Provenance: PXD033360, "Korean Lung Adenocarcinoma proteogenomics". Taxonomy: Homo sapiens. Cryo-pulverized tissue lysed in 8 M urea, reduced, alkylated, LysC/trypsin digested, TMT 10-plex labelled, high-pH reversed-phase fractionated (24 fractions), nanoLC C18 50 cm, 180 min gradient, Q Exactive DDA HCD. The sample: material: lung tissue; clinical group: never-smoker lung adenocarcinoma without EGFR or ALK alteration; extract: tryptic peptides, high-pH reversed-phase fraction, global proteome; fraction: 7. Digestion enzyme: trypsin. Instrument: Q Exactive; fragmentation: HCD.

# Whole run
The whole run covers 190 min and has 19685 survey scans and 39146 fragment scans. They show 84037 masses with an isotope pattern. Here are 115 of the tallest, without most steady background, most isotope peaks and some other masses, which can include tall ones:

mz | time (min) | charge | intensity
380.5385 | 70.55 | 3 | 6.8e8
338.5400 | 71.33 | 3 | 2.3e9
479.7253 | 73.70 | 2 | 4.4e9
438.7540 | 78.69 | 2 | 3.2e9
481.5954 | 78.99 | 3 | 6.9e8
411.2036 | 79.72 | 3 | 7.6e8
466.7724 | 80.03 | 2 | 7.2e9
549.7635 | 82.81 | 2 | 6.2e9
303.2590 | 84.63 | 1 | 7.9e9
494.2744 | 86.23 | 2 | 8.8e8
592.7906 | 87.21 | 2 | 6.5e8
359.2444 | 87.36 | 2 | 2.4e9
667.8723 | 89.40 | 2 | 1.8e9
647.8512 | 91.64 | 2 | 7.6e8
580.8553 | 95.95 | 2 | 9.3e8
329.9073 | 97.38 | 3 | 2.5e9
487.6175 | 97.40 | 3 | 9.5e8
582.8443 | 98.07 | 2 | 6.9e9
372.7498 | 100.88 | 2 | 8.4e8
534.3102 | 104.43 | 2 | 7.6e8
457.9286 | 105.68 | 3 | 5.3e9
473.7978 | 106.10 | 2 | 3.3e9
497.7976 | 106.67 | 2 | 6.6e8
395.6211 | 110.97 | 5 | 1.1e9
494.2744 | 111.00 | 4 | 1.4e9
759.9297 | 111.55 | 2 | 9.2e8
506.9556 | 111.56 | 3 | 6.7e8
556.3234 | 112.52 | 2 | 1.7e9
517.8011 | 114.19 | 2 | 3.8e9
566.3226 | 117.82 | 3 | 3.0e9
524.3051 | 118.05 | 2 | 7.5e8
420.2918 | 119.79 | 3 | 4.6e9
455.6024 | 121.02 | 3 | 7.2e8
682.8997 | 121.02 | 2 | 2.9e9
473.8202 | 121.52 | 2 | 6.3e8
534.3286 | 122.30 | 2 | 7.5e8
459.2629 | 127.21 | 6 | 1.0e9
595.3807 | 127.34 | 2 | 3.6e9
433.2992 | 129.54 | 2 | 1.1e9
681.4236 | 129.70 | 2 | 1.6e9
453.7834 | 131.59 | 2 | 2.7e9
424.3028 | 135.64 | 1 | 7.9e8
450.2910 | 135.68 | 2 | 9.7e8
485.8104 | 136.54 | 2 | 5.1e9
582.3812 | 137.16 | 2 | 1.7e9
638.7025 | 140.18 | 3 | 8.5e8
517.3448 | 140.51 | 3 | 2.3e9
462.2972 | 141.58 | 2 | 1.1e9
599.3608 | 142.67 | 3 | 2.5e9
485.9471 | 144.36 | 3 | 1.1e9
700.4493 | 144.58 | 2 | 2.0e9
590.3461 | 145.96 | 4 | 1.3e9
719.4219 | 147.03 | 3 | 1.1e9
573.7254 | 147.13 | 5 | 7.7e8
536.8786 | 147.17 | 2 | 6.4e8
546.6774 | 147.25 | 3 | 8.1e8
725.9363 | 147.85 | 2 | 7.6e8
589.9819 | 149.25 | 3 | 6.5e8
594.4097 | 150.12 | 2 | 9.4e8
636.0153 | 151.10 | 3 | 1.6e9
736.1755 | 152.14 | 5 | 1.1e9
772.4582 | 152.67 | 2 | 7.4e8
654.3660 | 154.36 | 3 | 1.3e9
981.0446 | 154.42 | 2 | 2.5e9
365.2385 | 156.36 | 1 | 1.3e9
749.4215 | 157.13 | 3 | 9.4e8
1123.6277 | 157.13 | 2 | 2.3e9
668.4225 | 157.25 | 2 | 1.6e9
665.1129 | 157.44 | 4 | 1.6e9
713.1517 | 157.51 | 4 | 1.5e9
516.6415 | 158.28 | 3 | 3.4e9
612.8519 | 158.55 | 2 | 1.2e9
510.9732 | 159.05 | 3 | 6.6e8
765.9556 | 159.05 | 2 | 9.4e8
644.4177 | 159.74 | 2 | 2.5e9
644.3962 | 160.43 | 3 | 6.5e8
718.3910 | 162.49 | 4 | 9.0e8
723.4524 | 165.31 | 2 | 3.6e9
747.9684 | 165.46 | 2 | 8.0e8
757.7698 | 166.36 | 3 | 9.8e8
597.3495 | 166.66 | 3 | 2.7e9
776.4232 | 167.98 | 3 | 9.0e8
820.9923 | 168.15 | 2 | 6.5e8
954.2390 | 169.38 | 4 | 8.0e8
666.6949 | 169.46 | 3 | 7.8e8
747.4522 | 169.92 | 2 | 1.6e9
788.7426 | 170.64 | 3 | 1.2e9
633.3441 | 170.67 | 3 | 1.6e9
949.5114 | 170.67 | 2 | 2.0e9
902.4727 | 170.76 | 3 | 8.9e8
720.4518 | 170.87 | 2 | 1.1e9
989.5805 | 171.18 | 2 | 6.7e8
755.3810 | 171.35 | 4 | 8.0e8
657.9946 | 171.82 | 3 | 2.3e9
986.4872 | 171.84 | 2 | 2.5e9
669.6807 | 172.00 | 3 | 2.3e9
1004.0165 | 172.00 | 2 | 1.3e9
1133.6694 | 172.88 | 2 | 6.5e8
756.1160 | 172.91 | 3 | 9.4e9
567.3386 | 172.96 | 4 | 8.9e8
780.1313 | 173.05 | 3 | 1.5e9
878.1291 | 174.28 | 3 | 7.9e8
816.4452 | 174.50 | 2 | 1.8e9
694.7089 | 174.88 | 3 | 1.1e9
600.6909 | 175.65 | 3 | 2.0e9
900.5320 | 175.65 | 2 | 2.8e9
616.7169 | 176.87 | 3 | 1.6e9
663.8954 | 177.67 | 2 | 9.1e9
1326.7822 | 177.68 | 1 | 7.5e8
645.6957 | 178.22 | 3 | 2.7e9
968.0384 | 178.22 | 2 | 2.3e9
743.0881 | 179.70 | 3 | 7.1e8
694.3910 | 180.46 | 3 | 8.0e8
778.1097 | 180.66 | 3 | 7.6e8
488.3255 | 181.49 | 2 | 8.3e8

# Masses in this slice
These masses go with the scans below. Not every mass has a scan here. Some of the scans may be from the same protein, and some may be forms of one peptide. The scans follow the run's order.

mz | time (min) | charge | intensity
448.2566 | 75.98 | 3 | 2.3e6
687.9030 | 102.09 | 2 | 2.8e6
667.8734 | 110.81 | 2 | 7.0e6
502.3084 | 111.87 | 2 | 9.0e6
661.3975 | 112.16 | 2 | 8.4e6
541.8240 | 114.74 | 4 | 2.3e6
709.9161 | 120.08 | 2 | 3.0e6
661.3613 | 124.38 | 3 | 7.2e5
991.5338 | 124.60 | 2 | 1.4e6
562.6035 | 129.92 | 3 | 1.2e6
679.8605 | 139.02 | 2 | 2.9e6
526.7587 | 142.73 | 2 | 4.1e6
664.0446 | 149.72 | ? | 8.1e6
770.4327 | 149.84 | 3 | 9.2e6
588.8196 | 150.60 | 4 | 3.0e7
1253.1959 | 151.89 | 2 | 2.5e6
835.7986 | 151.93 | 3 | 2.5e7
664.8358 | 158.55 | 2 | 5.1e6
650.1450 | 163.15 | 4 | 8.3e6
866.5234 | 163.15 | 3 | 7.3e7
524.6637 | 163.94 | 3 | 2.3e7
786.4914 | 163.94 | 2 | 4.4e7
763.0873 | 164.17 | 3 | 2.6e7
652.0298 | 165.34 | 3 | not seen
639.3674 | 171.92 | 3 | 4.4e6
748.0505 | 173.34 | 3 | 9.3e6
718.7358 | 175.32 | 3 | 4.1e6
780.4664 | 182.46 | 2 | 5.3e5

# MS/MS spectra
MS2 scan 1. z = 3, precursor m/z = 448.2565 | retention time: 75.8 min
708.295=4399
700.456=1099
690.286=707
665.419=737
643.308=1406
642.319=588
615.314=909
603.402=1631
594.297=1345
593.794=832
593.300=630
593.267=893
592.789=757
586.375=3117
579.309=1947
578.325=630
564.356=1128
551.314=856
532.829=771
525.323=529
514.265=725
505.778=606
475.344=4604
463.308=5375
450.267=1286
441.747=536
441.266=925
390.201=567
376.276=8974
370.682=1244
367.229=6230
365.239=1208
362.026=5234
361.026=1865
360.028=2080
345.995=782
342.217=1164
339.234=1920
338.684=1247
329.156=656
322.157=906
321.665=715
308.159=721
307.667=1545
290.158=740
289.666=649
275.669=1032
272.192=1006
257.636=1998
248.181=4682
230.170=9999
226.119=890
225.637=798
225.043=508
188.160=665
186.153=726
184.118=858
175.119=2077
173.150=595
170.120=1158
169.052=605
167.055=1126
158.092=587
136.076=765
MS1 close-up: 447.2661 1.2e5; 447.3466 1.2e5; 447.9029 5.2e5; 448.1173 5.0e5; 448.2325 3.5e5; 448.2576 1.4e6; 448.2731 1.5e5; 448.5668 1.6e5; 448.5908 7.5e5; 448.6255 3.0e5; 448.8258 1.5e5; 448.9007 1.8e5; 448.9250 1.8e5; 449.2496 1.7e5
Peptide: (+229.16)-HM(+15.99)EPQVK(+229.16)
Assignment confidence: very high
Source protein: Mitochondrial import inner membrane translocase subunit TIM14 (DNAJC19, Q96DA6)
Explained peaks: b1++ (184.118); intact tag (230.170); b2++ (257.636); b3++ (322.157); a1+ (339.234); y4-NH3++ (342.217); b1+ (367.229); b4++ (370.682); y1+ (376.276); b2-CH4SO+ (450.267); y2+ (475.344); b2+ (514.265); b3-CH4SO+ (579.309); y3-NH3+ (586.375); y3+ (603.402); a3+ (615.314); b3+ (643.308); y4+ (700.456)

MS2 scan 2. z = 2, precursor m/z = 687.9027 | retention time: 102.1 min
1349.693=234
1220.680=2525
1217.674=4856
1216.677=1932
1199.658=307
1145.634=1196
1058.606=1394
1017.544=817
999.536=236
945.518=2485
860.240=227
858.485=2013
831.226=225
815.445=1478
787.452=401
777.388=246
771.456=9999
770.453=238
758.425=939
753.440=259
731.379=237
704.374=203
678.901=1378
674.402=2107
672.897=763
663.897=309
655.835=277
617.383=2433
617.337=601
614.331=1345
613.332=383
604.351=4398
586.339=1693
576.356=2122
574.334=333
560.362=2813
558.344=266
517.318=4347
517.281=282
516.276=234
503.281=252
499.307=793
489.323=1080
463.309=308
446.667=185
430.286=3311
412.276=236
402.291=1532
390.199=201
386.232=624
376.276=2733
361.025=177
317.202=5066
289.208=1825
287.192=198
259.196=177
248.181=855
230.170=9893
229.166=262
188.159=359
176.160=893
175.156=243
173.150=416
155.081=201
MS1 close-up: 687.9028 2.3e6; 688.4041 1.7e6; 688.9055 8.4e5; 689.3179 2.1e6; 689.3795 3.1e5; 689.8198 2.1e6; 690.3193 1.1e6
Peptide: (+229.16)-SLSSPGGPSK(+229.16)
Assignment confidence: very high
Source protein: Tether containing UBX domain for GLUT4 (ASPSCR1, Q9BZE9)
Explained peaks: internal PG (155.081); intact tag (230.170); a1+ (289.208); b1+ (317.202); y1+ (376.276); y6++ (386.232); a2+ (402.291); b2-H2O+ (412.276); b2+ (430.286); y2+ (463.309); a3+ (489.323); b3-H2O+ (499.307); b3+ (517.318); y3+ (560.362); a4+ (576.356); b4-H2O+ (586.339); b4+ (604.351); y4+ (617.383); y5+ (674.402); prec-H2O++ (678.901); y6-H2O+ (753.440); b6+ (758.425); y6+ (771.456); a7+ (787.452); b7+ (815.445); y7+ (858.485); y8+ (945.518); b9+ (999.536); y9+ (1058.606)

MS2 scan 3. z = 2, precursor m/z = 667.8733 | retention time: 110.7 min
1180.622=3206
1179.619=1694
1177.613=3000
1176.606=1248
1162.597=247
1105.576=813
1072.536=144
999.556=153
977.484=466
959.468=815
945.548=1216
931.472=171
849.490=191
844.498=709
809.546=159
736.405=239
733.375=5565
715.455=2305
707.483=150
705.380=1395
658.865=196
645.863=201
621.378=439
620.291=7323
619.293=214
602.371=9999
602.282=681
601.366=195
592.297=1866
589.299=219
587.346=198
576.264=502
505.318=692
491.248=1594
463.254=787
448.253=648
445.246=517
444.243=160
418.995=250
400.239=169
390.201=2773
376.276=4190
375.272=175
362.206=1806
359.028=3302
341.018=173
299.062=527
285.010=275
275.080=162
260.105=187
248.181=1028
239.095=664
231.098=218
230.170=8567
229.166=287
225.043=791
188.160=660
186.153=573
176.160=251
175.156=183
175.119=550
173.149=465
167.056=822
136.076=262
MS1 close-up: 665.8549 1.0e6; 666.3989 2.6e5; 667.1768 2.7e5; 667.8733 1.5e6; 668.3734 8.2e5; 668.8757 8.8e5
Peptide: (+229.16)-C(+57.02)TELPEK(+229.16)
Assignment confidence: very high
Source protein: Polyunsaturated fatty acid 5-lipoxygenase (ALOX5, P09917)
Explained peaks: intact tag (230.170); internal TE (231.098); a1+ (362.206); y1+ (376.276); b1+ (390.201); a2+ (463.254); b2+ (491.248); y2+ (505.318); a3+ (592.297); b3-H2O+ (602.282); y3+ (602.371); b3+ (620.291); prec-H2O++ (658.865); a4+ (705.380); y4+ (715.455); b4+ (733.375); y5+ (844.498); a6+ (931.472); y6+ (945.548); b6+ (959.468)

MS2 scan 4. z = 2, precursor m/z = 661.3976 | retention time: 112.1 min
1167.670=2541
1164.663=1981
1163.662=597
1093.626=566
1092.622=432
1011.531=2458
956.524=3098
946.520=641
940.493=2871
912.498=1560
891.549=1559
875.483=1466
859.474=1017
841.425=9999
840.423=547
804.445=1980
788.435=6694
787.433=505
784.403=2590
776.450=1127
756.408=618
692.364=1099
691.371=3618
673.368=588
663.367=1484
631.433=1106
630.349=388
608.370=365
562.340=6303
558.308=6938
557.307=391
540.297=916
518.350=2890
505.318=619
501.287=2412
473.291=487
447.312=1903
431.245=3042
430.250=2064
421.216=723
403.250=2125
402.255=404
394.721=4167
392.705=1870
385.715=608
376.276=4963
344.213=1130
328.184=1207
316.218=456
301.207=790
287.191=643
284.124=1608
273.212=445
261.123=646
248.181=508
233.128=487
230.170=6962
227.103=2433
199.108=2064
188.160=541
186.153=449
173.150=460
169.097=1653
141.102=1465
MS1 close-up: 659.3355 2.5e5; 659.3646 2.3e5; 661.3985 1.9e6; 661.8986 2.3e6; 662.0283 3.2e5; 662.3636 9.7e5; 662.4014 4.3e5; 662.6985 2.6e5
Peptide: (+229.16)-GGSPYIAAK(+229.16)
Assignment confidence: very high
Source protein: Mitochondrial import inner membrane translocase subunit TIM14 (DNAJC19, Q96DA6)
Explained peaks: intact tag (230.170); b1+ (287.191); y4++ (316.218); b2+ (344.213); y1+ (376.276); a3+ (403.250); b3+ (431.245); y2+ (447.312); y3+ (518.350); y4+ (631.433); a6+ (776.450); b6+ (804.445); b7+ (875.483); y6+ (891.549); b8+ (946.520)

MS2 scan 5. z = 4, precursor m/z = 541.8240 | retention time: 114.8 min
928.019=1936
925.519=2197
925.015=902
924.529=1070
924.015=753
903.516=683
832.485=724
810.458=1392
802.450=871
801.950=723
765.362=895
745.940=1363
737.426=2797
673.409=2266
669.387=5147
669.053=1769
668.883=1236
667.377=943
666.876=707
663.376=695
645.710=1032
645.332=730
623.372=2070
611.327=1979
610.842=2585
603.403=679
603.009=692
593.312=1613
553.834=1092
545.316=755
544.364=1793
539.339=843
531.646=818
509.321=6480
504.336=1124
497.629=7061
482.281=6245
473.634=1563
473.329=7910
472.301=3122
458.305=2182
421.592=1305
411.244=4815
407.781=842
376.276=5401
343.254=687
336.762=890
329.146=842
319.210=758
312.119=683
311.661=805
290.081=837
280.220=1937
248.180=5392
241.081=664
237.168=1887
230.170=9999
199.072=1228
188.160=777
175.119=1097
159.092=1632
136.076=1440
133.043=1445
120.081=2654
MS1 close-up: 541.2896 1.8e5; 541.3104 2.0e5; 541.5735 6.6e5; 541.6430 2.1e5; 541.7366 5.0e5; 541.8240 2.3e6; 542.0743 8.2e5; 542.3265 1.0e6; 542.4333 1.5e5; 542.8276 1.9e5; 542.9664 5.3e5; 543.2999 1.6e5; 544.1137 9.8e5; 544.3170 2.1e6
Peptide: (+229.16)-K(+229.16)LNEYRLDEAPK(+229.16) isolated at M+1
Assignment confidence: very high
Source protein: Ubiquitin-like modifier-activating enzyme ATG7 (ATG7, O95352)
Explained peaks: imm. Y (136.076); intact tag (230.170); y2++ (237.168); y1+ (376.276); b3++ (407.781); b6+++ (421.592); b4++ (472.301); y2+ (473.329); b8+++ (497.629); y3+ (544.364); b5-NH3++ (545.316); b5++ (553.834); y8++ (610.842); b6-NH3++ (623.372); y4+ (673.409); b8-NH3++ (737.426); b8++ (745.940); b9-NH3++ (801.950); b9-NH3++ isotope (802.450); b9++ (810.458)

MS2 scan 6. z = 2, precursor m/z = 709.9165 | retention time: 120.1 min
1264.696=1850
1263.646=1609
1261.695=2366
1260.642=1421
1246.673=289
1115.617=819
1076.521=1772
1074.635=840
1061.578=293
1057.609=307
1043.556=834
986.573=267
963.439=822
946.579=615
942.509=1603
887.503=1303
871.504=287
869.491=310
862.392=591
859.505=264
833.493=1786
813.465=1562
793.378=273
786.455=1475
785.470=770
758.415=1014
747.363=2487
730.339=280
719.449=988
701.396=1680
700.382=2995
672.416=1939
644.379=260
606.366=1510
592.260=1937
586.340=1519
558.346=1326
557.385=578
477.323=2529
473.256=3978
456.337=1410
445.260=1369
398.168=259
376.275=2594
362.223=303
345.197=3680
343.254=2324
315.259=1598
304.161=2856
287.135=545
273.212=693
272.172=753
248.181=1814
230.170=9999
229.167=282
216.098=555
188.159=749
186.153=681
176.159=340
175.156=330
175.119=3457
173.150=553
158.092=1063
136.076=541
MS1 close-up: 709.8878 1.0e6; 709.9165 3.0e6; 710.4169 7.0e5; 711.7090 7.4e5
Peptide: (+229.16)-DQINIETK(+229.16)
Assignment confidence: very high
Source protein: Regulator of nonsense transcripts 2 (UPF2, Q9HAU5)
Explained peaks: intact tag (230.170); b1+ (345.197); y1+ (376.275); a2+ (445.260); b2+ (473.256); y2+ (477.323); a3+ (558.346); b3+ (586.340); y3+ (606.366); b4+ (700.382); prec-NH3++ (701.396); y4+ (719.449); a5+ (785.470); b5+ (813.465); y5+ (833.493); b6+ (942.509); y6+ (946.579); b7+ (1043.556); y7-NH3+ (1057.609); y7+ (1074.635)
Probable second peptide in the scan: (+229.16)-LITDNTVEER (2+), giving y1+ (175.119); y2+ (304.161); b2+ (456.337); b3+ (557.385); b4+ (672.416); y6+ (747.363); b5+ (786.455); y7+ (862.392); b6+ (887.503); y8+ (963.439); b7+ (986.573); y9+ (1076.521); b8+ (1115.617)

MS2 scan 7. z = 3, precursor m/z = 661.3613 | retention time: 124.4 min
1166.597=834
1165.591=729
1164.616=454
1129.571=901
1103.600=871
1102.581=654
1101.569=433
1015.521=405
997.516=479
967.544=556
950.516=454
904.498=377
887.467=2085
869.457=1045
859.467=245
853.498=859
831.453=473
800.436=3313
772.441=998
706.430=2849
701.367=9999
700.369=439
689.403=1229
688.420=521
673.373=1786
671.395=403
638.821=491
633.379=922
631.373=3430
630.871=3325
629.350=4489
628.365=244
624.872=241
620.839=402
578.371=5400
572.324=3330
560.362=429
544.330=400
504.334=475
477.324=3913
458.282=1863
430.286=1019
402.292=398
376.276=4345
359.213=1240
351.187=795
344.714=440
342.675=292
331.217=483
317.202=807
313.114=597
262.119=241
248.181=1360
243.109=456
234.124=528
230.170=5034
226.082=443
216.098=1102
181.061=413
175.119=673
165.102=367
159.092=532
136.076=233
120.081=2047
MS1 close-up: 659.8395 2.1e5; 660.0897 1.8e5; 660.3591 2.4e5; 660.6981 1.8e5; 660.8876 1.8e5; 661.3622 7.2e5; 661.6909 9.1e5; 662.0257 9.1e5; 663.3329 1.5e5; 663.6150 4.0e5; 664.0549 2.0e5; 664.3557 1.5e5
Peptide: (+229.16)-EVNEVSQNFQTTK(+229.16)
Assignment confidence: high
Source protein: Protein Niban 1 (NIBAN1, Q9BZQ8)
Explained peaks: imm. F (120.081); internal SQ (216.098); intact tag (230.170); internal NF-CO (234.124); internal QN (243.109); internal NF (262.119); a1+ (331.217); y4-H2O++ (344.714); b1+ (359.213); y1+ (376.276); a2+ (430.286); b2+ (458.282); y2+ (477.324); a3+ (544.330); y3-H2O+ (560.362); b3+ (572.324); y3+ (578.371); a4+ (673.373); y4-H2O+ (688.420); y4-NH3+ (689.403); b4+ (701.367); y4+ (706.430); a5+ (772.441); b5+ (800.436); y5+ (853.498); b6-H2O+ (869.457); b6+ (887.467); y6-NH3+ (950.516); y6+ (967.544); b7-H2O+ (997.516); b7+ (1015.521); a8+ (1101.569); b8+ (1129.571); y8-H2O+ (1164.616)

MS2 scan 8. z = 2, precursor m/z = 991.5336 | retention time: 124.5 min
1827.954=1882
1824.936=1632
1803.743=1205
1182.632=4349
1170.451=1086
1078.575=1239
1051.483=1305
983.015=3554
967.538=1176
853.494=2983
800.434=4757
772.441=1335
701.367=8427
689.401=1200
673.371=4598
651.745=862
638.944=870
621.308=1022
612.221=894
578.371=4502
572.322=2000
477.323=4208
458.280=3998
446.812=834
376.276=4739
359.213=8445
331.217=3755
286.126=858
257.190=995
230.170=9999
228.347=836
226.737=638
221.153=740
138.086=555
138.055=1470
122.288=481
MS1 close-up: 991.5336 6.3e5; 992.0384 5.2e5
The same neutral mass as scan 7, in a different charge state and at about the same time. Shared peaks include that scan's b3+, b4+, b5+, y1+, y2+, y3+, y5+ and y6+.
Peptide: (+229.16)-EVNEVSQNFQTTK(+229.16)
Assignment confidence: very high
Source protein: Protein Niban 1 (NIBAN1, Q9BZQ8)
Explained peaks: intact tag (230.170); a1+ (331.217); b1+ (359.213); y1+ (376.276); b2+ (458.280); y2+ (477.323); b3+ (572.322); y3+ (578.371); a4+ (673.371); y4-NH3+ (689.401); b4+ (701.367); a5+ (772.441); b5+ (800.434); y5+ (853.494); y6+ (967.538); prec-NH3++ (983.015); y7-NH3+ (1078.575); y8+ (1182.632)

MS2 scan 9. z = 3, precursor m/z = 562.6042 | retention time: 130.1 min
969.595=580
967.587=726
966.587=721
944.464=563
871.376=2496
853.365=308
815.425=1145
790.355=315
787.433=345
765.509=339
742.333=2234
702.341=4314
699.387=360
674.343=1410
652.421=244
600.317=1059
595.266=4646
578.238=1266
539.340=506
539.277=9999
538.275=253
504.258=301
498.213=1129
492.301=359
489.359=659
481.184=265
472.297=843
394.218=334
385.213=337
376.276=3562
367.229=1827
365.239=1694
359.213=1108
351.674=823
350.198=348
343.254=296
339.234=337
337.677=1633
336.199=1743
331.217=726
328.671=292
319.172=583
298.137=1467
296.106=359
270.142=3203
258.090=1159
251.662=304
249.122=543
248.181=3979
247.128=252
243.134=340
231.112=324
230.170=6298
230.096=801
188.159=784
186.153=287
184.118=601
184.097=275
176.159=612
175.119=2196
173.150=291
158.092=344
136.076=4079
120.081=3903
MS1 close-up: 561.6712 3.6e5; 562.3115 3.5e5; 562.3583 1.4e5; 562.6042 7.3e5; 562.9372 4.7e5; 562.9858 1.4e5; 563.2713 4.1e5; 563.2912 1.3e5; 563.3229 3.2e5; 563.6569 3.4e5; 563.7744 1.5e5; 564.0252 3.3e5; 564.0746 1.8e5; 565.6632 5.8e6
Peptide: (+229.16)-HGDYIEFPC(+57.02)YR
Assignment confidence: very high
Source protein: Polyunsaturated fatty acid 5-lipoxygenase (ALOX5, P09917)
Explained peaks: imm. F (120.081); imm. Y (136.076); y1-NH3+ (158.092); y1+ (175.119); b1++ (184.118); internal PC(+57.02)-CO (230.096); intact tag (230.170); internal IE (243.134); internal PC(+57.02) (258.090); b3++ (270.142); y4++ (298.137); a1+ (339.234); b4++ (351.674); b1+ (367.229); y3-NH3+ (481.184); y3+ (498.213); b3+ (539.277); y4-NH3+ (578.238); y4+ (595.266); a4+ (674.343); b4+ (702.341); y5+ (742.333); a5+ (787.433); b5+ (815.425); y6-H2O+ (853.365); y6+ (871.376); b6+ (944.464)

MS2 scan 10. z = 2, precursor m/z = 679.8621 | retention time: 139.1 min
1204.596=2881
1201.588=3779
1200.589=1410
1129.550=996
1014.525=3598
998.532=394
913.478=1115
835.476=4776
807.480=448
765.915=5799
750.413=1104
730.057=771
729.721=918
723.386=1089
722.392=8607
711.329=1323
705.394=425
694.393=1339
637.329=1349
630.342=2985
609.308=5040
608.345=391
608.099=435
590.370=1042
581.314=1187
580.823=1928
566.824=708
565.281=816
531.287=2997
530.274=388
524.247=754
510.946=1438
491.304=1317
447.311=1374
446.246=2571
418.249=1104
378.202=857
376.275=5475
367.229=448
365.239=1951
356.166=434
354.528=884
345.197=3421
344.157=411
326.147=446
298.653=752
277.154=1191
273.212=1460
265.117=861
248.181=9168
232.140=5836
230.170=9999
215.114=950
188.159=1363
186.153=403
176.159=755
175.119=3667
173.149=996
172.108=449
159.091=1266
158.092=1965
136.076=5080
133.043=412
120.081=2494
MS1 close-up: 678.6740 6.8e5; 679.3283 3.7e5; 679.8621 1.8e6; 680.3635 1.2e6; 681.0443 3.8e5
Peptide: (+229.16)-DTYLLYEGR
Assignment confidence: very high
Source protein: Translational activator of cytochrome c oxidase 1 (TACO1, Q9BSH4)
Explained peaks: imm. Y (136.076); y1-NH3+ (158.092); y1+ (175.119); y2-NH3+ (215.114); intact tag (230.170); y2+ (232.140); internal TY (265.117); internal YL (277.154); y3-NH3+ (344.157); b1+ (345.197); internal TYL (378.202); a2+ (418.249); b2+ (446.246); y4+ (524.247); a3+ (581.314); b3+ (609.308); y5+ (637.329); a4+ (694.393); b4+ (722.392); y6+ (750.413); a5+ (807.480); b5+ (835.476); y7+ (913.478); b6+ (998.532); y8+ (1014.525)

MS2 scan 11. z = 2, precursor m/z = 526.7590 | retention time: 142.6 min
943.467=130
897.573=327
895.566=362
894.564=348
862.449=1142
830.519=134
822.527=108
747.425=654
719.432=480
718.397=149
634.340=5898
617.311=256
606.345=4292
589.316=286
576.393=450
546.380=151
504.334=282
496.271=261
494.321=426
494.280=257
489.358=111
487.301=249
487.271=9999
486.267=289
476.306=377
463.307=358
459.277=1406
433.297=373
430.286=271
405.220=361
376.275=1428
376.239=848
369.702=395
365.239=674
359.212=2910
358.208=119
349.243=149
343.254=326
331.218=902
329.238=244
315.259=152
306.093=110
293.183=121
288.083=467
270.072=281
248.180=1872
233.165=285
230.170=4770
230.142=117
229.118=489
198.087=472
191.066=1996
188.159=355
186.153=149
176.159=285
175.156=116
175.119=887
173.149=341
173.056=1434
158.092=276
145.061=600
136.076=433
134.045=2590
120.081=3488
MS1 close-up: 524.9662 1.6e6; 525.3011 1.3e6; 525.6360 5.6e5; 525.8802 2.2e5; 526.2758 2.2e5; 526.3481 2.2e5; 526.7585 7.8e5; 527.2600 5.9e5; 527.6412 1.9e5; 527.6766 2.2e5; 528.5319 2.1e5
Peptide: (+229.16)-EQFLDGD
Assignment confidence: very high
Source protein: Calreticulin (CALR, P27797)
Explained peaks: imm. F (120.081); y1+ (134.045); y2-H2O+ (173.056); y2+ (191.066); internal LD (229.118); intact tag (230.170); y3-H2O+ (288.083); y3+ (306.093); a1+ (331.218); b1+ (359.212); a2+ (459.277); b2+ (487.271); a3+ (606.345); b3-NH3+ (617.311); b3+ (634.340); a4+ (719.432); b4+ (747.425); b5+ (862.449)

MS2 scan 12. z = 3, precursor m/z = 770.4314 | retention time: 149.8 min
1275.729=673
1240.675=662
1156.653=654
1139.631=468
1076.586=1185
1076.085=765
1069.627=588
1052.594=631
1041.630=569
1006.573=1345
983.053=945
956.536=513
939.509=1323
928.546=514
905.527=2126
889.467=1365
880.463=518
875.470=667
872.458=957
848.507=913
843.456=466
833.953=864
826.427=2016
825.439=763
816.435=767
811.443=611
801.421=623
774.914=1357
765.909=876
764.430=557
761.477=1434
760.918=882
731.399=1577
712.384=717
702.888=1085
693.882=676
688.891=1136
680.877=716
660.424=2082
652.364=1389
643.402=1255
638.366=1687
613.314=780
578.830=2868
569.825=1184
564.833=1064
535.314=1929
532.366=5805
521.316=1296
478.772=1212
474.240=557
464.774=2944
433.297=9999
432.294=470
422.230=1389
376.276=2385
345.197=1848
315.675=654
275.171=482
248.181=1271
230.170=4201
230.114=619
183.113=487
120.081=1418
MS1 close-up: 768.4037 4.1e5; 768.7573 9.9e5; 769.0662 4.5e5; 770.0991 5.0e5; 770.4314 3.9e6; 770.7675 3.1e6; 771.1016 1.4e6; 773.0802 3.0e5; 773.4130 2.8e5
Peptide: (+229.16)-DERVNLLSFTGSTQVGK(+229.16)
Assignment confidence: very high
Source protein: Alpha-aminoadipic semialdehyde dehydrogenase (ALDH7A1, P49419)
Explained peaks: imm. F (120.081); internal TQ (230.114); intact tag (230.170); b3++ (315.675); b1+ (345.197); y1+ (376.276); b5++ (422.230); y2+ (433.297); b2+ (474.240); b6++ (478.772); y3+ (532.366); b7++ (535.314); b8-H2O++ (569.825); b8++ (578.830); b3-NH3+ (613.314); y4-NH3+ (643.402); b9++ (652.364); y4+ (660.424); b10-H2O++ (693.882); b10++ (702.888); b4-NH3+ (712.384); b11++ (731.399); y5+ (761.477); prec-H2O+++ (764.430); b12-H2O++ (765.909); b12++ (774.914); b13-H2O++ (816.435); b13++ (825.439); b5-NH3+ (826.427); b5+ (843.456); y6+ (848.507); b14-H2O++ (880.463); b14++ (889.467); y7+ (905.527); a6+ (928.546); b6-NH3+ (939.509); b6+ (956.536); y16++ (983.053); y8+ (1006.573); a7+ (1041.630); b7-NH3+ (1052.594); b7+ (1069.627); b8-NH3+ (1139.631); b8+ (1156.653); y10+ (1240.675)

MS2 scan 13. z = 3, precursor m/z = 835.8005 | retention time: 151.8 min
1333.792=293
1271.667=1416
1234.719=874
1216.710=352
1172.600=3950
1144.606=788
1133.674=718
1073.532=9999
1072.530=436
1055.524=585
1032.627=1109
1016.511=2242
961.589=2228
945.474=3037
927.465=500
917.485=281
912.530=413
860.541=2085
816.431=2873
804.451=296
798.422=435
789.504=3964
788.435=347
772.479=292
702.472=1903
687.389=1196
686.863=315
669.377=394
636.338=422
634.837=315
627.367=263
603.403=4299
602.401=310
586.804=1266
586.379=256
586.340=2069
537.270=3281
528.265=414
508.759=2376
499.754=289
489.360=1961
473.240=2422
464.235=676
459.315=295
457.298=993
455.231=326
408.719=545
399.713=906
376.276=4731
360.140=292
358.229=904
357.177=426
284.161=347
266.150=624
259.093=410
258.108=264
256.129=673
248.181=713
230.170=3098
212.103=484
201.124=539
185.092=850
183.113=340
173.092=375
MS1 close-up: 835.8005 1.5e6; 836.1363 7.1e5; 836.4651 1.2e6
Peptide: (+229.16)-QVETEEAGVVTTATASVNLK(+229.16)
Assignment confidence: very high
Source protein: PC4 and SFRS1-interacting protein (PSIP1, O75475)
Explained peaks: internal TA (173.092); internal VT-H2O (183.113); internal VT (201.124); intact tag (230.170); internal EAG (258.108); internal EE (259.093); internal EAGV (357.177); b1+ (358.229); internal ETE (360.140); y1+ (376.276); b2+ (457.298); y2+ (489.360); b3+ (586.340); y3-NH3+ (586.379); y3+ (603.403); b4-H2O+ (669.377); b4+ (687.389); y4+ (702.472); y5-NH3+ (772.479); a5+ (788.435); y5+ (789.504); b5-H2O+ (798.422); b5+ (816.431); y6+ (860.541); b6-H2O+ (927.465); b6+ (945.474); y7+ (961.589); b7+ (1016.511); y8+ (1032.627); b8-H2O+ (1055.524); b8+ (1073.532); y9+ (1133.674); a9+ (1144.606); b9+ (1172.600); y10-H2O+ (1216.710); y10+ (1234.719); b10+ (1271.667); y11+ (1333.792)

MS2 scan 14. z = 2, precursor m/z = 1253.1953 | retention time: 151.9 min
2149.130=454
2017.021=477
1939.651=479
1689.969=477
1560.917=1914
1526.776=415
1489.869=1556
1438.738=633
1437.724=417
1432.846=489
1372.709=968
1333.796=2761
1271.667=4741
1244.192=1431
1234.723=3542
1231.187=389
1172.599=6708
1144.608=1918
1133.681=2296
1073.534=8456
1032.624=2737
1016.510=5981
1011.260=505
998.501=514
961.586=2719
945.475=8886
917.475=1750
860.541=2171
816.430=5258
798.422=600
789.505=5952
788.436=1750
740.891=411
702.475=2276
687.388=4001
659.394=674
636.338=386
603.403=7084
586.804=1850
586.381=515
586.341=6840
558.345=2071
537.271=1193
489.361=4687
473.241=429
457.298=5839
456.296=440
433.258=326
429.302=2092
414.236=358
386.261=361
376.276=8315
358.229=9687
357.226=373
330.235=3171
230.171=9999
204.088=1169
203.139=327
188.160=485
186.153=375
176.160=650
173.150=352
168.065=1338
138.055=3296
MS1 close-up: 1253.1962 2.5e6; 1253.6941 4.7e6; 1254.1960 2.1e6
Same neutral mass as scan 13, in a different charge state and at about the same time. Shared peaks include that scan's y4+, y5+, y6+, y7+, y8+, y9+, y10+ and y11+.
Peptide: (+229.16)-QVETEEAGVVTTATASVNLK(+229.16)
Assignment confidence: very high
Source protein: PC4 and SFRS1-interacting protein (PSIP1, O75475)
Explained peaks: intact tag (230.171); a1+ (330.235); b1+ (358.229); y1+ (376.276); internal SVNL (414.236); a2+ (429.302); b2+ (457.298); y2+ (489.361); a3+ (558.345); b3+ (586.341); y3-NH3+ (586.381); y3+ (603.403); a4+ (659.394); b4+ (687.388); y4+ (702.475); a5+ (788.436); y5+ (789.505); b5-H2O+ (798.422); b5+ (816.430); y6+ (860.541); a6+ (917.475); b6+ (945.475); y7+ (961.586); b7-H2O+ (998.501); b7+ (1016.510); y8+ (1032.624); b8+ (1073.534); y9+ (1133.681); a9+ (1144.608); b9+ (1172.599); y10+ (1234.723); prec-H2O++ (1244.192); b10+ (1271.667); y11+ (1333.796); b11+ (1372.709); y12+ (1432.846); y13+ (1489.869); y14+ (1560.917); y15+ (1689.969); b18+ (2017.021)

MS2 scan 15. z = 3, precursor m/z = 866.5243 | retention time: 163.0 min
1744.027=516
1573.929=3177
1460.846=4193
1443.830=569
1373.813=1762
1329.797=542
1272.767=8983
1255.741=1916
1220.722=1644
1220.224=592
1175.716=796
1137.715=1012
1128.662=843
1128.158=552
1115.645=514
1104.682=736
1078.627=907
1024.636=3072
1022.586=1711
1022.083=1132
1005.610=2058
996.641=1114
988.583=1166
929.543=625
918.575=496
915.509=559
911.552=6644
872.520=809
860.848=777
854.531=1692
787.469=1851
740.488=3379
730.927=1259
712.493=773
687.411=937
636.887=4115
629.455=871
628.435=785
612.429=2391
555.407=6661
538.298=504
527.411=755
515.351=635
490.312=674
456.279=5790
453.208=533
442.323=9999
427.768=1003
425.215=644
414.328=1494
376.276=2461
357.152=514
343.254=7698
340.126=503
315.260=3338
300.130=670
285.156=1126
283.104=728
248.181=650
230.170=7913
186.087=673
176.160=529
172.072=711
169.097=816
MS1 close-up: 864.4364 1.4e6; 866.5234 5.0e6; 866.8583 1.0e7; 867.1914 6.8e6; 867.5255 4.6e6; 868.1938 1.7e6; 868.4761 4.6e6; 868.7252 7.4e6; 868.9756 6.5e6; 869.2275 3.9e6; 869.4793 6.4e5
Peptide: (+229.16)-LVIGQNGILSTPAVSC(+57.02)IIRK(+229.16)
Assignment confidence: very high
Source protein: Phosphoglucomutase-1 (PGM1, P36871)
Explained peaks: internal PA (169.097); internal NG (172.072); internal GQ (186.087); intact tag (230.170); internal NGI (285.156); internal GQN (300.130); a1+ (315.260); b1+ (343.254); internal GQNG (357.152); y1+ (376.276); a2+ (414.328); b2+ (442.323); y2-NH3+ (515.351); a3+ (527.411); b3+ (555.407); b4+ (612.429); y3-NH3+ (628.435); y9++ (636.887); y10++ (687.411); a5+ (712.493); y11++ (730.927); b5+ (740.488); y12++ (787.469); b6+ (854.531); prec-NH3+++ (860.848); y14++ (872.520); b7+ (911.552); y5+ (918.575); y15++ (929.543); y6-NH3+ (988.583); a8+ (996.641); y6+ (1005.610); y17++ (1022.083); y17++ isotope (1022.586); b8+ (1024.636); y18++ (1078.627); y7+ (1104.682); y19++ (1128.158); y19++ isotope (1128.662); b9+ (1137.715); y8+ (1175.716); y9-NH3+ (1255.741); y9+ (1272.767); y10+ (1373.813); y11-NH3+ (1443.830); y11+ (1460.846); y12+ (1573.929); y14+ (1744.027)

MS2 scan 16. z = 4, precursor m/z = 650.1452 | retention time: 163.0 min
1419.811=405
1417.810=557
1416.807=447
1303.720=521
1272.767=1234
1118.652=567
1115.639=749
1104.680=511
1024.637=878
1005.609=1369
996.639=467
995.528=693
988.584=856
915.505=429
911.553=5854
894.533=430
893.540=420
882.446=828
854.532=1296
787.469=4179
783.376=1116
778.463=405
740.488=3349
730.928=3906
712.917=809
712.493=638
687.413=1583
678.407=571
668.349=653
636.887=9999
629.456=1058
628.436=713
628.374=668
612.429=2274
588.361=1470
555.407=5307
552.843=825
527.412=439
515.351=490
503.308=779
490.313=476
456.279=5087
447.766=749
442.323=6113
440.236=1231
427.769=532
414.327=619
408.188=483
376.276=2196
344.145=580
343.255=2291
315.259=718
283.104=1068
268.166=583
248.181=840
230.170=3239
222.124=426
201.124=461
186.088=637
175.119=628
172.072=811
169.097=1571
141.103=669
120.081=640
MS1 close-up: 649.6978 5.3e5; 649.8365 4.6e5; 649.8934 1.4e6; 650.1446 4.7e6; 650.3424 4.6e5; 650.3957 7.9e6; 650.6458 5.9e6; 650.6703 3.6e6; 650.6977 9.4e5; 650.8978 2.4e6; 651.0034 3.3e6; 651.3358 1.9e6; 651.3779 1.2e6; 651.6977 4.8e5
The same neutral mass as scan 15, in a different charge state and at about the same time. Recurring here: scan 15's y1+, y6+, y7+, y9+, y9++, y10++, y11++ and y12++.
Peptide: (+229.16)-LVIGQNGILSTPAVSC(+57.02)IIRK(+229.16)
Assignment confidence: very high
Source protein: Phosphoglucomutase-1 (PGM1, P36871)
Explained peaks: internal PA-CO (141.103); internal PA (169.097); internal NG (172.072); internal GQ (186.088); internal LS (201.124); intact tag (230.170); internal PAV (268.166); a1+ (315.259); b1+ (343.255); y1+ (376.276); a2+ (414.327); b2+ (442.323); y6++ (503.308); y2-NH3+ (515.351); a3+ (527.412); y7++ (552.843); b3+ (555.407); y8++ (588.361); b4+ (612.429); y9-NH3++ (628.374); y3-NH3+ (628.436); y9++ (636.887); y10-H2O++ (678.407); y10++ (687.413); a5+ (712.493); y11++ (730.928); b5+ (740.488); y12-H2O++ (778.463); y12++ (787.469); b6+ (854.532); b7-H2O+ (893.540); b7-NH3+ (894.533); b7+ (911.553); y6-NH3+ (988.584); a8+ (996.639); y6+ (1005.609); b8+ (1024.637); y7+ (1104.680); y9+ (1272.767)

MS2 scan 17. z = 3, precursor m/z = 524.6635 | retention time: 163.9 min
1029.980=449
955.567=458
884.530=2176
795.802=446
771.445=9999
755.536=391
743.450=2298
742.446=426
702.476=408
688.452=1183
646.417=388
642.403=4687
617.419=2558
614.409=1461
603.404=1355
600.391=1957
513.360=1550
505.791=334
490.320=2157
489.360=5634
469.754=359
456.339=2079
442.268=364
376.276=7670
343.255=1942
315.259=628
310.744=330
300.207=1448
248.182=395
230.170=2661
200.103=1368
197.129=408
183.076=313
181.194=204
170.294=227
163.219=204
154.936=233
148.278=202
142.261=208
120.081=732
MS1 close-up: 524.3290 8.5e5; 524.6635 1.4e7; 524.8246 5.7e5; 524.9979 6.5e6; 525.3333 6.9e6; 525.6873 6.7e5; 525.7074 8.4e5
Peptide: (+229.16)-LIGEELAQLK(+229.16)
Assignment confidence: very high
Source protein: Ataxin-3 (ATXN3, P54252)
Explained peaks: internal AQ (200.103); intact tag (230.170); a1+ (315.259); b1+ (343.255); y1+ (376.276); b2+ (456.339); y2+ (489.360); b3+ (513.360); y3-NH3+ (600.391); a4+ (614.409); y3+ (617.419); b4+ (642.403); y4+ (688.452); a5+ (743.450); b5+ (771.445); b6+ (884.530); b7+ (955.567)

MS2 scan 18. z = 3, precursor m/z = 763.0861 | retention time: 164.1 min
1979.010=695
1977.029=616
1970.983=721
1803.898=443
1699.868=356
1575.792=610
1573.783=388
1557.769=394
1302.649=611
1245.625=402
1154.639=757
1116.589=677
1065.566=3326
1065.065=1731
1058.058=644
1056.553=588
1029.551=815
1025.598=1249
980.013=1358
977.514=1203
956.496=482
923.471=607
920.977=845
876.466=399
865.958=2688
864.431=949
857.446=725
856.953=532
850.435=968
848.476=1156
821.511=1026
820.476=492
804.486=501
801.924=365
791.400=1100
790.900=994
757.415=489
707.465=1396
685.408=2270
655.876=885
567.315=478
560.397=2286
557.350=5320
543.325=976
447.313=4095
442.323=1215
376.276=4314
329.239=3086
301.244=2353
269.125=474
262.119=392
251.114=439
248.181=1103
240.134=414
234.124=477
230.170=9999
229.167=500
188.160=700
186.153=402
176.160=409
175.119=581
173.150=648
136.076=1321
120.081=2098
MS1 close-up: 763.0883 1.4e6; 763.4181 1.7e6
Peptide: (+229.16)-VLDQYEREGFNFLAK(+229.16)
Assignment confidence: very high
Source protein: Ubiquitin-like modifier-activating enzyme ATG7 (ATG7, O95352)
Explained peaks: imm. F (120.081); imm. Y (136.076); intact tag (230.170); internal FN-CO (234.124); internal FN (262.119); a1+ (301.244); b1+ (329.239); y1+ (376.276); b2+ (442.323); y2+ (447.313); b3+ (557.350); y3+ (560.397); b7++ (567.315); y9++ (655.876); b4+ (685.408); y4+ (707.465); prec-NH3+++ (757.415); b11++ (790.900); b11++ isotope (791.400); y11++ (801.924); y5-NH3+ (804.486); a5+ (820.476); y5+ (821.511); b5+ (848.476); y12-H2O++ (856.953); y12-NH3++ (857.446); b12++ (864.431); y12++ (865.958); b13++ (920.977); y13++ (923.471); b14++ (956.496); b6+ (977.514); y14++ (980.013); y7+ (1025.598); b7-NH3+ (1116.589); y8+ (1154.639); b8-NH3+ (1245.625); b9-NH3+ (1302.649)

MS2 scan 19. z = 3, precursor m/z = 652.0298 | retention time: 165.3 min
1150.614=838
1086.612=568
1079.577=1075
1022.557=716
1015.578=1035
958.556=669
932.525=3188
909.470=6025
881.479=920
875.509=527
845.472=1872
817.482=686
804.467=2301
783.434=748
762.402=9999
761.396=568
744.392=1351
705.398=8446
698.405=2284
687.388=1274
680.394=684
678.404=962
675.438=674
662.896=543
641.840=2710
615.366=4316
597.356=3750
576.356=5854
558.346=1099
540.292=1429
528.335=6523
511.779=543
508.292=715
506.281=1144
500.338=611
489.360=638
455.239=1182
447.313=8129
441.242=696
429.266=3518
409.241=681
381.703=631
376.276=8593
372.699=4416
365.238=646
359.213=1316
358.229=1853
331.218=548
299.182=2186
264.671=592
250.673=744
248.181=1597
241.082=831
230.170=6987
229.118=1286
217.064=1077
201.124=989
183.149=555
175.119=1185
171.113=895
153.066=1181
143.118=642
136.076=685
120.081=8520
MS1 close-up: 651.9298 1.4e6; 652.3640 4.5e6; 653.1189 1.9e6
Peptide: (+229.16)-QAVSM(+15.99)FLGAVEEAK(+229.16)
Assignment confidence: very high
Source protein: Alpha-aminoadipic semialdehyde dehydrogenase (ALDH7A1, P49419)
Explained peaks: imm. F (120.081); internal AV-CO (143.118); internal AV (171.113); internal VE-CO (201.124); internal VE (229.118); intact tag (230.170); b1+ (358.229); y1+ (376.276); b2+ (429.266); y2+ (447.313); a3+ (500.338); b3+ (528.335); y3-H2O+ (558.346); y3+ (576.356); b4-H2O+ (597.356); b4+ (615.366); y4-H2O+ (687.388); b5-CH4SO+ (698.405); y4+ (705.398); b5-H2O+ (744.392); b5+ (762.402); y5+ (804.467); b6-CH4SO+ (845.472); y6+ (875.509); a6+ (881.479); b6+ (909.470); y7+ (932.525); b7-CH4SO+ (958.556); b8-CH4SO+ (1015.578); b7+ (1022.557); b8+ (1079.577); b9-CH4SO+ (1086.612); b9+ (1150.614)

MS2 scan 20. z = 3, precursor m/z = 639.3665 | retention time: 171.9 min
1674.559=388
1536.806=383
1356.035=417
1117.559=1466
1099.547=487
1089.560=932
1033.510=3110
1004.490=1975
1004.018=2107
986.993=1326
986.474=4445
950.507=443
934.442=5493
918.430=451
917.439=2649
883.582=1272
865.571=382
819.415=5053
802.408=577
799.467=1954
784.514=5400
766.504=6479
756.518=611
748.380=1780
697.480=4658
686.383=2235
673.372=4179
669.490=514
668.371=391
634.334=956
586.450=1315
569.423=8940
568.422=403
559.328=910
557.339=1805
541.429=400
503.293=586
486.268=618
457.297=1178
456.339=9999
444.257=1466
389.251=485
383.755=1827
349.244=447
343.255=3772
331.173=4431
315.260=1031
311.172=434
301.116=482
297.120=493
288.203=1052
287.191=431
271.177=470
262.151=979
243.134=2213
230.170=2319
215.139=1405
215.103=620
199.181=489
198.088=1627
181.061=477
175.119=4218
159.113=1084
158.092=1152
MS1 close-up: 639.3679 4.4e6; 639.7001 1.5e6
Peptide: (+229.16)-LLLQSVVDANMNTLR
Assignment confidence: very high
Source protein: Beta-mannosidase (MANBA, O00462)
Explained peaks: y1-NH3+ (158.092); y1+ (175.119); internal VD (215.103); internal TL (215.139); intact tag (230.170); y2-NH3+ (271.177); y2+ (288.203); internal DAN (301.116); a1+ (315.260); b1+ (343.255); y3+ (389.251); b2+ (456.339); y4-NH3+ (486.268); y4+ (503.293); a3+ (541.429); b3+ (569.423); y5+ (634.334); a4+ (669.490); b4+ (697.480); y6+ (748.380); a5+ (756.518); b5-H2O+ (766.504); b5+ (784.514); y7+ (819.415); b6-H2O+ (865.571); b6+ (883.582); y8+ (934.442); y9+ (1033.510)

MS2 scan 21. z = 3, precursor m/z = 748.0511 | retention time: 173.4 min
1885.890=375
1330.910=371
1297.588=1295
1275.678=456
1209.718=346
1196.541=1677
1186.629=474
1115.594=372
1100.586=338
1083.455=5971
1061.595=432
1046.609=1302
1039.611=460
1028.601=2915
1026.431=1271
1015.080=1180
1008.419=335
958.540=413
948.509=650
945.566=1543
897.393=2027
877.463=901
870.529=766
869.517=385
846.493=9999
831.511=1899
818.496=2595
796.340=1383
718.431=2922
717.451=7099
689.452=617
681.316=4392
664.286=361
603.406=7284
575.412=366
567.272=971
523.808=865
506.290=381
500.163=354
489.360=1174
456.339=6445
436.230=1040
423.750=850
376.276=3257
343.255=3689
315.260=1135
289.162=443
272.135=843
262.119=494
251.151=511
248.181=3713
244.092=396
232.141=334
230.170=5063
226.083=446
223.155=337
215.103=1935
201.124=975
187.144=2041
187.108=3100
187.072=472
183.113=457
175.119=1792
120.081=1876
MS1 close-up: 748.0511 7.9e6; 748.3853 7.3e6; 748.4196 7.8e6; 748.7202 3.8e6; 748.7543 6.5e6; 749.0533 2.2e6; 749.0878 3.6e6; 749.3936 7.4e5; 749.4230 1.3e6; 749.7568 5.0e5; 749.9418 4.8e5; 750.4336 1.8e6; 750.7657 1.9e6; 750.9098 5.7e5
Peptide: (+229.16)-ILFNEVTIGETDNMFNR
Assignment confidence: very high
Source protein: Beta-mannosidase (MANBA, O00462)
Explained peaks: imm. F (120.081); y1+ (175.119); internal VT-H2O (183.113); internal GE (187.072); internal VT (201.124); internal NE-H2O (226.083); intact tag (230.170); internal NE (244.092); internal FN (262.119); y2-NH3+ (272.135); y2+ (289.162); a1+ (315.260); b1+ (343.255); y3+ (436.230); b2+ (456.339); y4+ (567.272); a3+ (575.412); b3+ (603.406); y5-NH3+ (664.286); y5+ (681.316); a4+ (689.452); b4+ (717.451); y6+ (796.340); a5+ (818.496); b5+ (846.493); y7+ (897.393); b6+ (945.566); y8-H2O+ (1008.419); y8+ (1026.431); b7-H2O+ (1028.601); b7+ (1046.609); y9+ (1083.455); y10+ (1196.541); y11+ (1297.588)

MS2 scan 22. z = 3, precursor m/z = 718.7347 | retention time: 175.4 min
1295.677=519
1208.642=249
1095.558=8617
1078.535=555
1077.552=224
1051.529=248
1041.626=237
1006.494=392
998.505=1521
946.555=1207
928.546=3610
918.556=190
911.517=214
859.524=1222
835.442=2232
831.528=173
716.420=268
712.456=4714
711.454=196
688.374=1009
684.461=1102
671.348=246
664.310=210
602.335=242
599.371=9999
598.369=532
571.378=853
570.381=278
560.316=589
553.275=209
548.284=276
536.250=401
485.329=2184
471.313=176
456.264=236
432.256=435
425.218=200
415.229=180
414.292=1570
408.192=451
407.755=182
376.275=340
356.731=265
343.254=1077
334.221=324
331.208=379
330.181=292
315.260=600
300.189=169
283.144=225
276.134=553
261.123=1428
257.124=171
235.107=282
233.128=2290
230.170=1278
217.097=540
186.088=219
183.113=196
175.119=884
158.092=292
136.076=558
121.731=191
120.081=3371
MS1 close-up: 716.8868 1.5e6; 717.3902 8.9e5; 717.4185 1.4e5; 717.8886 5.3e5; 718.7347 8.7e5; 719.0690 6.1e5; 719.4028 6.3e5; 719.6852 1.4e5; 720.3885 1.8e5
Peptide: (+229.16)-IAANIFSIPYFQQTGVR
Assignment confidence: very high
Source protein: Phosphoglucomutase-1 (PGM1, P36871)
Explained peaks: imm. F (120.081); imm. Y (136.076); y1-NH3+ (158.092); y1+ (175.119); internal AN (186.088); internal FS-H2O (217.097); intact tag (230.170); internal PY-CO (233.128); internal FS (235.107); internal QQ (257.124); internal PY (261.123); internal FQ (276.134); a1+ (315.260); y3+ (331.208); b1+ (343.254); internal PYF (408.192); b2+ (414.292); y4-NH3+ (415.229); y4+ (432.256); b3+ (485.329); internal PYFQ (536.250); y9++ (548.284); y5+ (560.316); a4+ (571.378); b4+ (599.371); internal PYFQQ (664.310); y6-NH3+ (671.348); a5+ (684.461); y6+ (688.374); b5+ (712.456); a6+ (831.528); y7+ (835.442); b6+ (859.524); a7+ (918.556); b7-H2O+ (928.546); b7+ (946.555); y8+ (998.505); b8-H2O+ (1041.626); y9-H2O+ (1077.552); y9-NH3+ (1078.535); y9+ (1095.558); y10+ (1208.642); y11+ (1295.677)

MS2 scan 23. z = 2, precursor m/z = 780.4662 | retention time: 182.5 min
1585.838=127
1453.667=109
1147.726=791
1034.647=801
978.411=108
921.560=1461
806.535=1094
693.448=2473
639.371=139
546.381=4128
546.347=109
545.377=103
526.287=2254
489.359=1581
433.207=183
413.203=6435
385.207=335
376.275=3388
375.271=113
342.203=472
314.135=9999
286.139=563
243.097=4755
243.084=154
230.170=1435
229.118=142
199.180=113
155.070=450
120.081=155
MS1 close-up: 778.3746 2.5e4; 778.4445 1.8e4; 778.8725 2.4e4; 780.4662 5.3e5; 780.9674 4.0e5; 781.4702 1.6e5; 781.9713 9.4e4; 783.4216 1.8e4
Peptide: (+42.01)-AEAVLIDLFGLK(+229.16)
Assignment confidence: very high
Source protein: Purine nucleoside phosphorylase LACC1 (LACC1, Q8IV20)
Explained peaks: imm. F (120.081); internal ID (229.118); intact tag (230.170); b2+ (243.097); a3+ (286.139); b3+ (314.135); internal LID (342.203); y1+ (376.275); a4+ (385.207); b4+ (413.203); internal DLFG (433.207); y2+ (489.359); b5+ (526.287); y3+ (546.381); b6+ (639.371); y4+ (693.448); y5+ (806.535); y6+ (921.560); y7+ (1034.647); y8+ (1147.726)

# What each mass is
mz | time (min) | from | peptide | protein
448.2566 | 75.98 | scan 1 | (+229.16)-HM(+15.99)EPQVK(+229.16) | DNAJC19
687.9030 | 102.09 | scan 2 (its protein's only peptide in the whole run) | (+229.16)-SLSSPGGPSK(+229.16) | ASPSCR1 (rests on one peptide)
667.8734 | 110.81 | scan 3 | (+229.16)-C(+57.02)TELPEK(+229.16) | ALOX5
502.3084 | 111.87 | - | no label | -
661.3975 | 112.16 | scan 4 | (+229.16)-GGSPYIAAK(+229.16) | DNAJC19
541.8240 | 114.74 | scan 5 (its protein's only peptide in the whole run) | (+229.16)-K(+229.16)LNEYRLDEAPK(+229.16) isolated at M+1 | ATG7 (rests on one peptide)
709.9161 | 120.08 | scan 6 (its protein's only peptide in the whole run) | (+229.16)-DQINIETK(+229.16) | UPF2 (rests on one peptide)
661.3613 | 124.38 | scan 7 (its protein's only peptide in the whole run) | (+229.16)-EVNEVSQNFQTTK(+229.16) | NIBAN1 (rests on one peptide)
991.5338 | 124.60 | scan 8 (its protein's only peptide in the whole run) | (+229.16)-EVNEVSQNFQTTK(+229.16) | NIBAN1 (rests on one peptide)
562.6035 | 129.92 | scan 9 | (+229.16)-HGDYIEFPC(+57.02)YR | ALOX5
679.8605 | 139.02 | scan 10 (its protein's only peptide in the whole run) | (+229.16)-DTYLLYEGR | TACO1 (rests on one peptide)
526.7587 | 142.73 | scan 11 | (+229.16)-EQFLDGD | CALR
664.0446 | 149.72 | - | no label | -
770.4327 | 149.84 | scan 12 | (+229.16)-DERVNLLSFTGSTQVGK(+229.16) | ALDH7A1
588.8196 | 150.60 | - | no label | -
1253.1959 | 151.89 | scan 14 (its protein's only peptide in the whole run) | (+229.16)-QVETEEAGVVTTATASVNLK(+229.16) | PSIP1 (rests on one peptide)
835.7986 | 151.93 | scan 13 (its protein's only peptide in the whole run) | (+229.16)-QVETEEAGVVTTATASVNLK(+229.16) | PSIP1 (rests on one peptide)
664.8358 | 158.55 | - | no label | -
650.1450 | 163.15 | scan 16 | (+229.16)-LVIGQNGILSTPAVSC(+57.02)IIRK(+229.16) | PGM1
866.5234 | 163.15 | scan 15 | (+229.16)-LVIGQNGILSTPAVSC(+57.02)IIRK(+229.16) | PGM1
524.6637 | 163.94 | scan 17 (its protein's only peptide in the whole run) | (+229.16)-LIGEELAQLK(+229.16) | ATXN3 (rests on one peptide)
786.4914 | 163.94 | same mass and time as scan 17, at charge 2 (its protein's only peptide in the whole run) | (+229.16)-LIGEELAQLK(+229.16) | ATXN3 (rests on one peptide)
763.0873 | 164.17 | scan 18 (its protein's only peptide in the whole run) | (+229.16)-VLDQYEREGFNFLAK(+229.16) | ATG7 (rests on one peptide)
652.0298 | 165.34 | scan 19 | (+229.16)-QAVSM(+15.99)FLGAVEEAK(+229.16) | ALDH7A1
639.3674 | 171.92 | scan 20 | (+229.16)-LLLQSVVDANMNTLR | MANBA
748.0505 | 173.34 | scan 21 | (+229.16)-ILFNEVTIGETDNMFNR | MANBA
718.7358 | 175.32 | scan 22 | (+229.16)-IAANIFSIPYFQQTGVR | PGM1
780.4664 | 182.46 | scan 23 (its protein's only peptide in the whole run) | (+42.01)-AEAVLIDLFGLK(+229.16) | LACC1 (rests on one peptide)

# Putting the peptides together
- Scans 1 and 4: 2 peptides of Mitochondrial import inner membrane translocase subunit TIM14 (DNAJC19, Q96DA6). These scans cover residues 28-34 and 94-102 of its 116 residues.
- Scans 3 and 9: 2 peptides of Polyunsaturated fatty acid 5-lipoxygenase (ALOX5, P09917). These scans cover residues 92-102 and 249-255 of its 674 residues.
- Scans 5 and 18: 2 peptides of Ubiquitin-like modifier-activating enzyme ATG7 (ATG7, O95352). These scans cover residues 34-45 and 653-667 of its 703 residues.
- Scans 12 and 19: 2 peptides of Alpha-aminoadipic semialdehyde dehydrogenase (ALDH7A1, P49419). These scans cover residues 264-280 and 376-389 of its 539 residues.
- Scans 15, 16 and 22: 2 peptides of Phosphoglucomutase-1 (PGM1, P36871). These scans cover residues 86-105 and 313-329 of its 562 residues.
- Scans 20 and 21: 2 peptides of Beta-mannosidase (MANBA, O00462). These scans cover residues 109-125 and 374-388 of its 879 residues.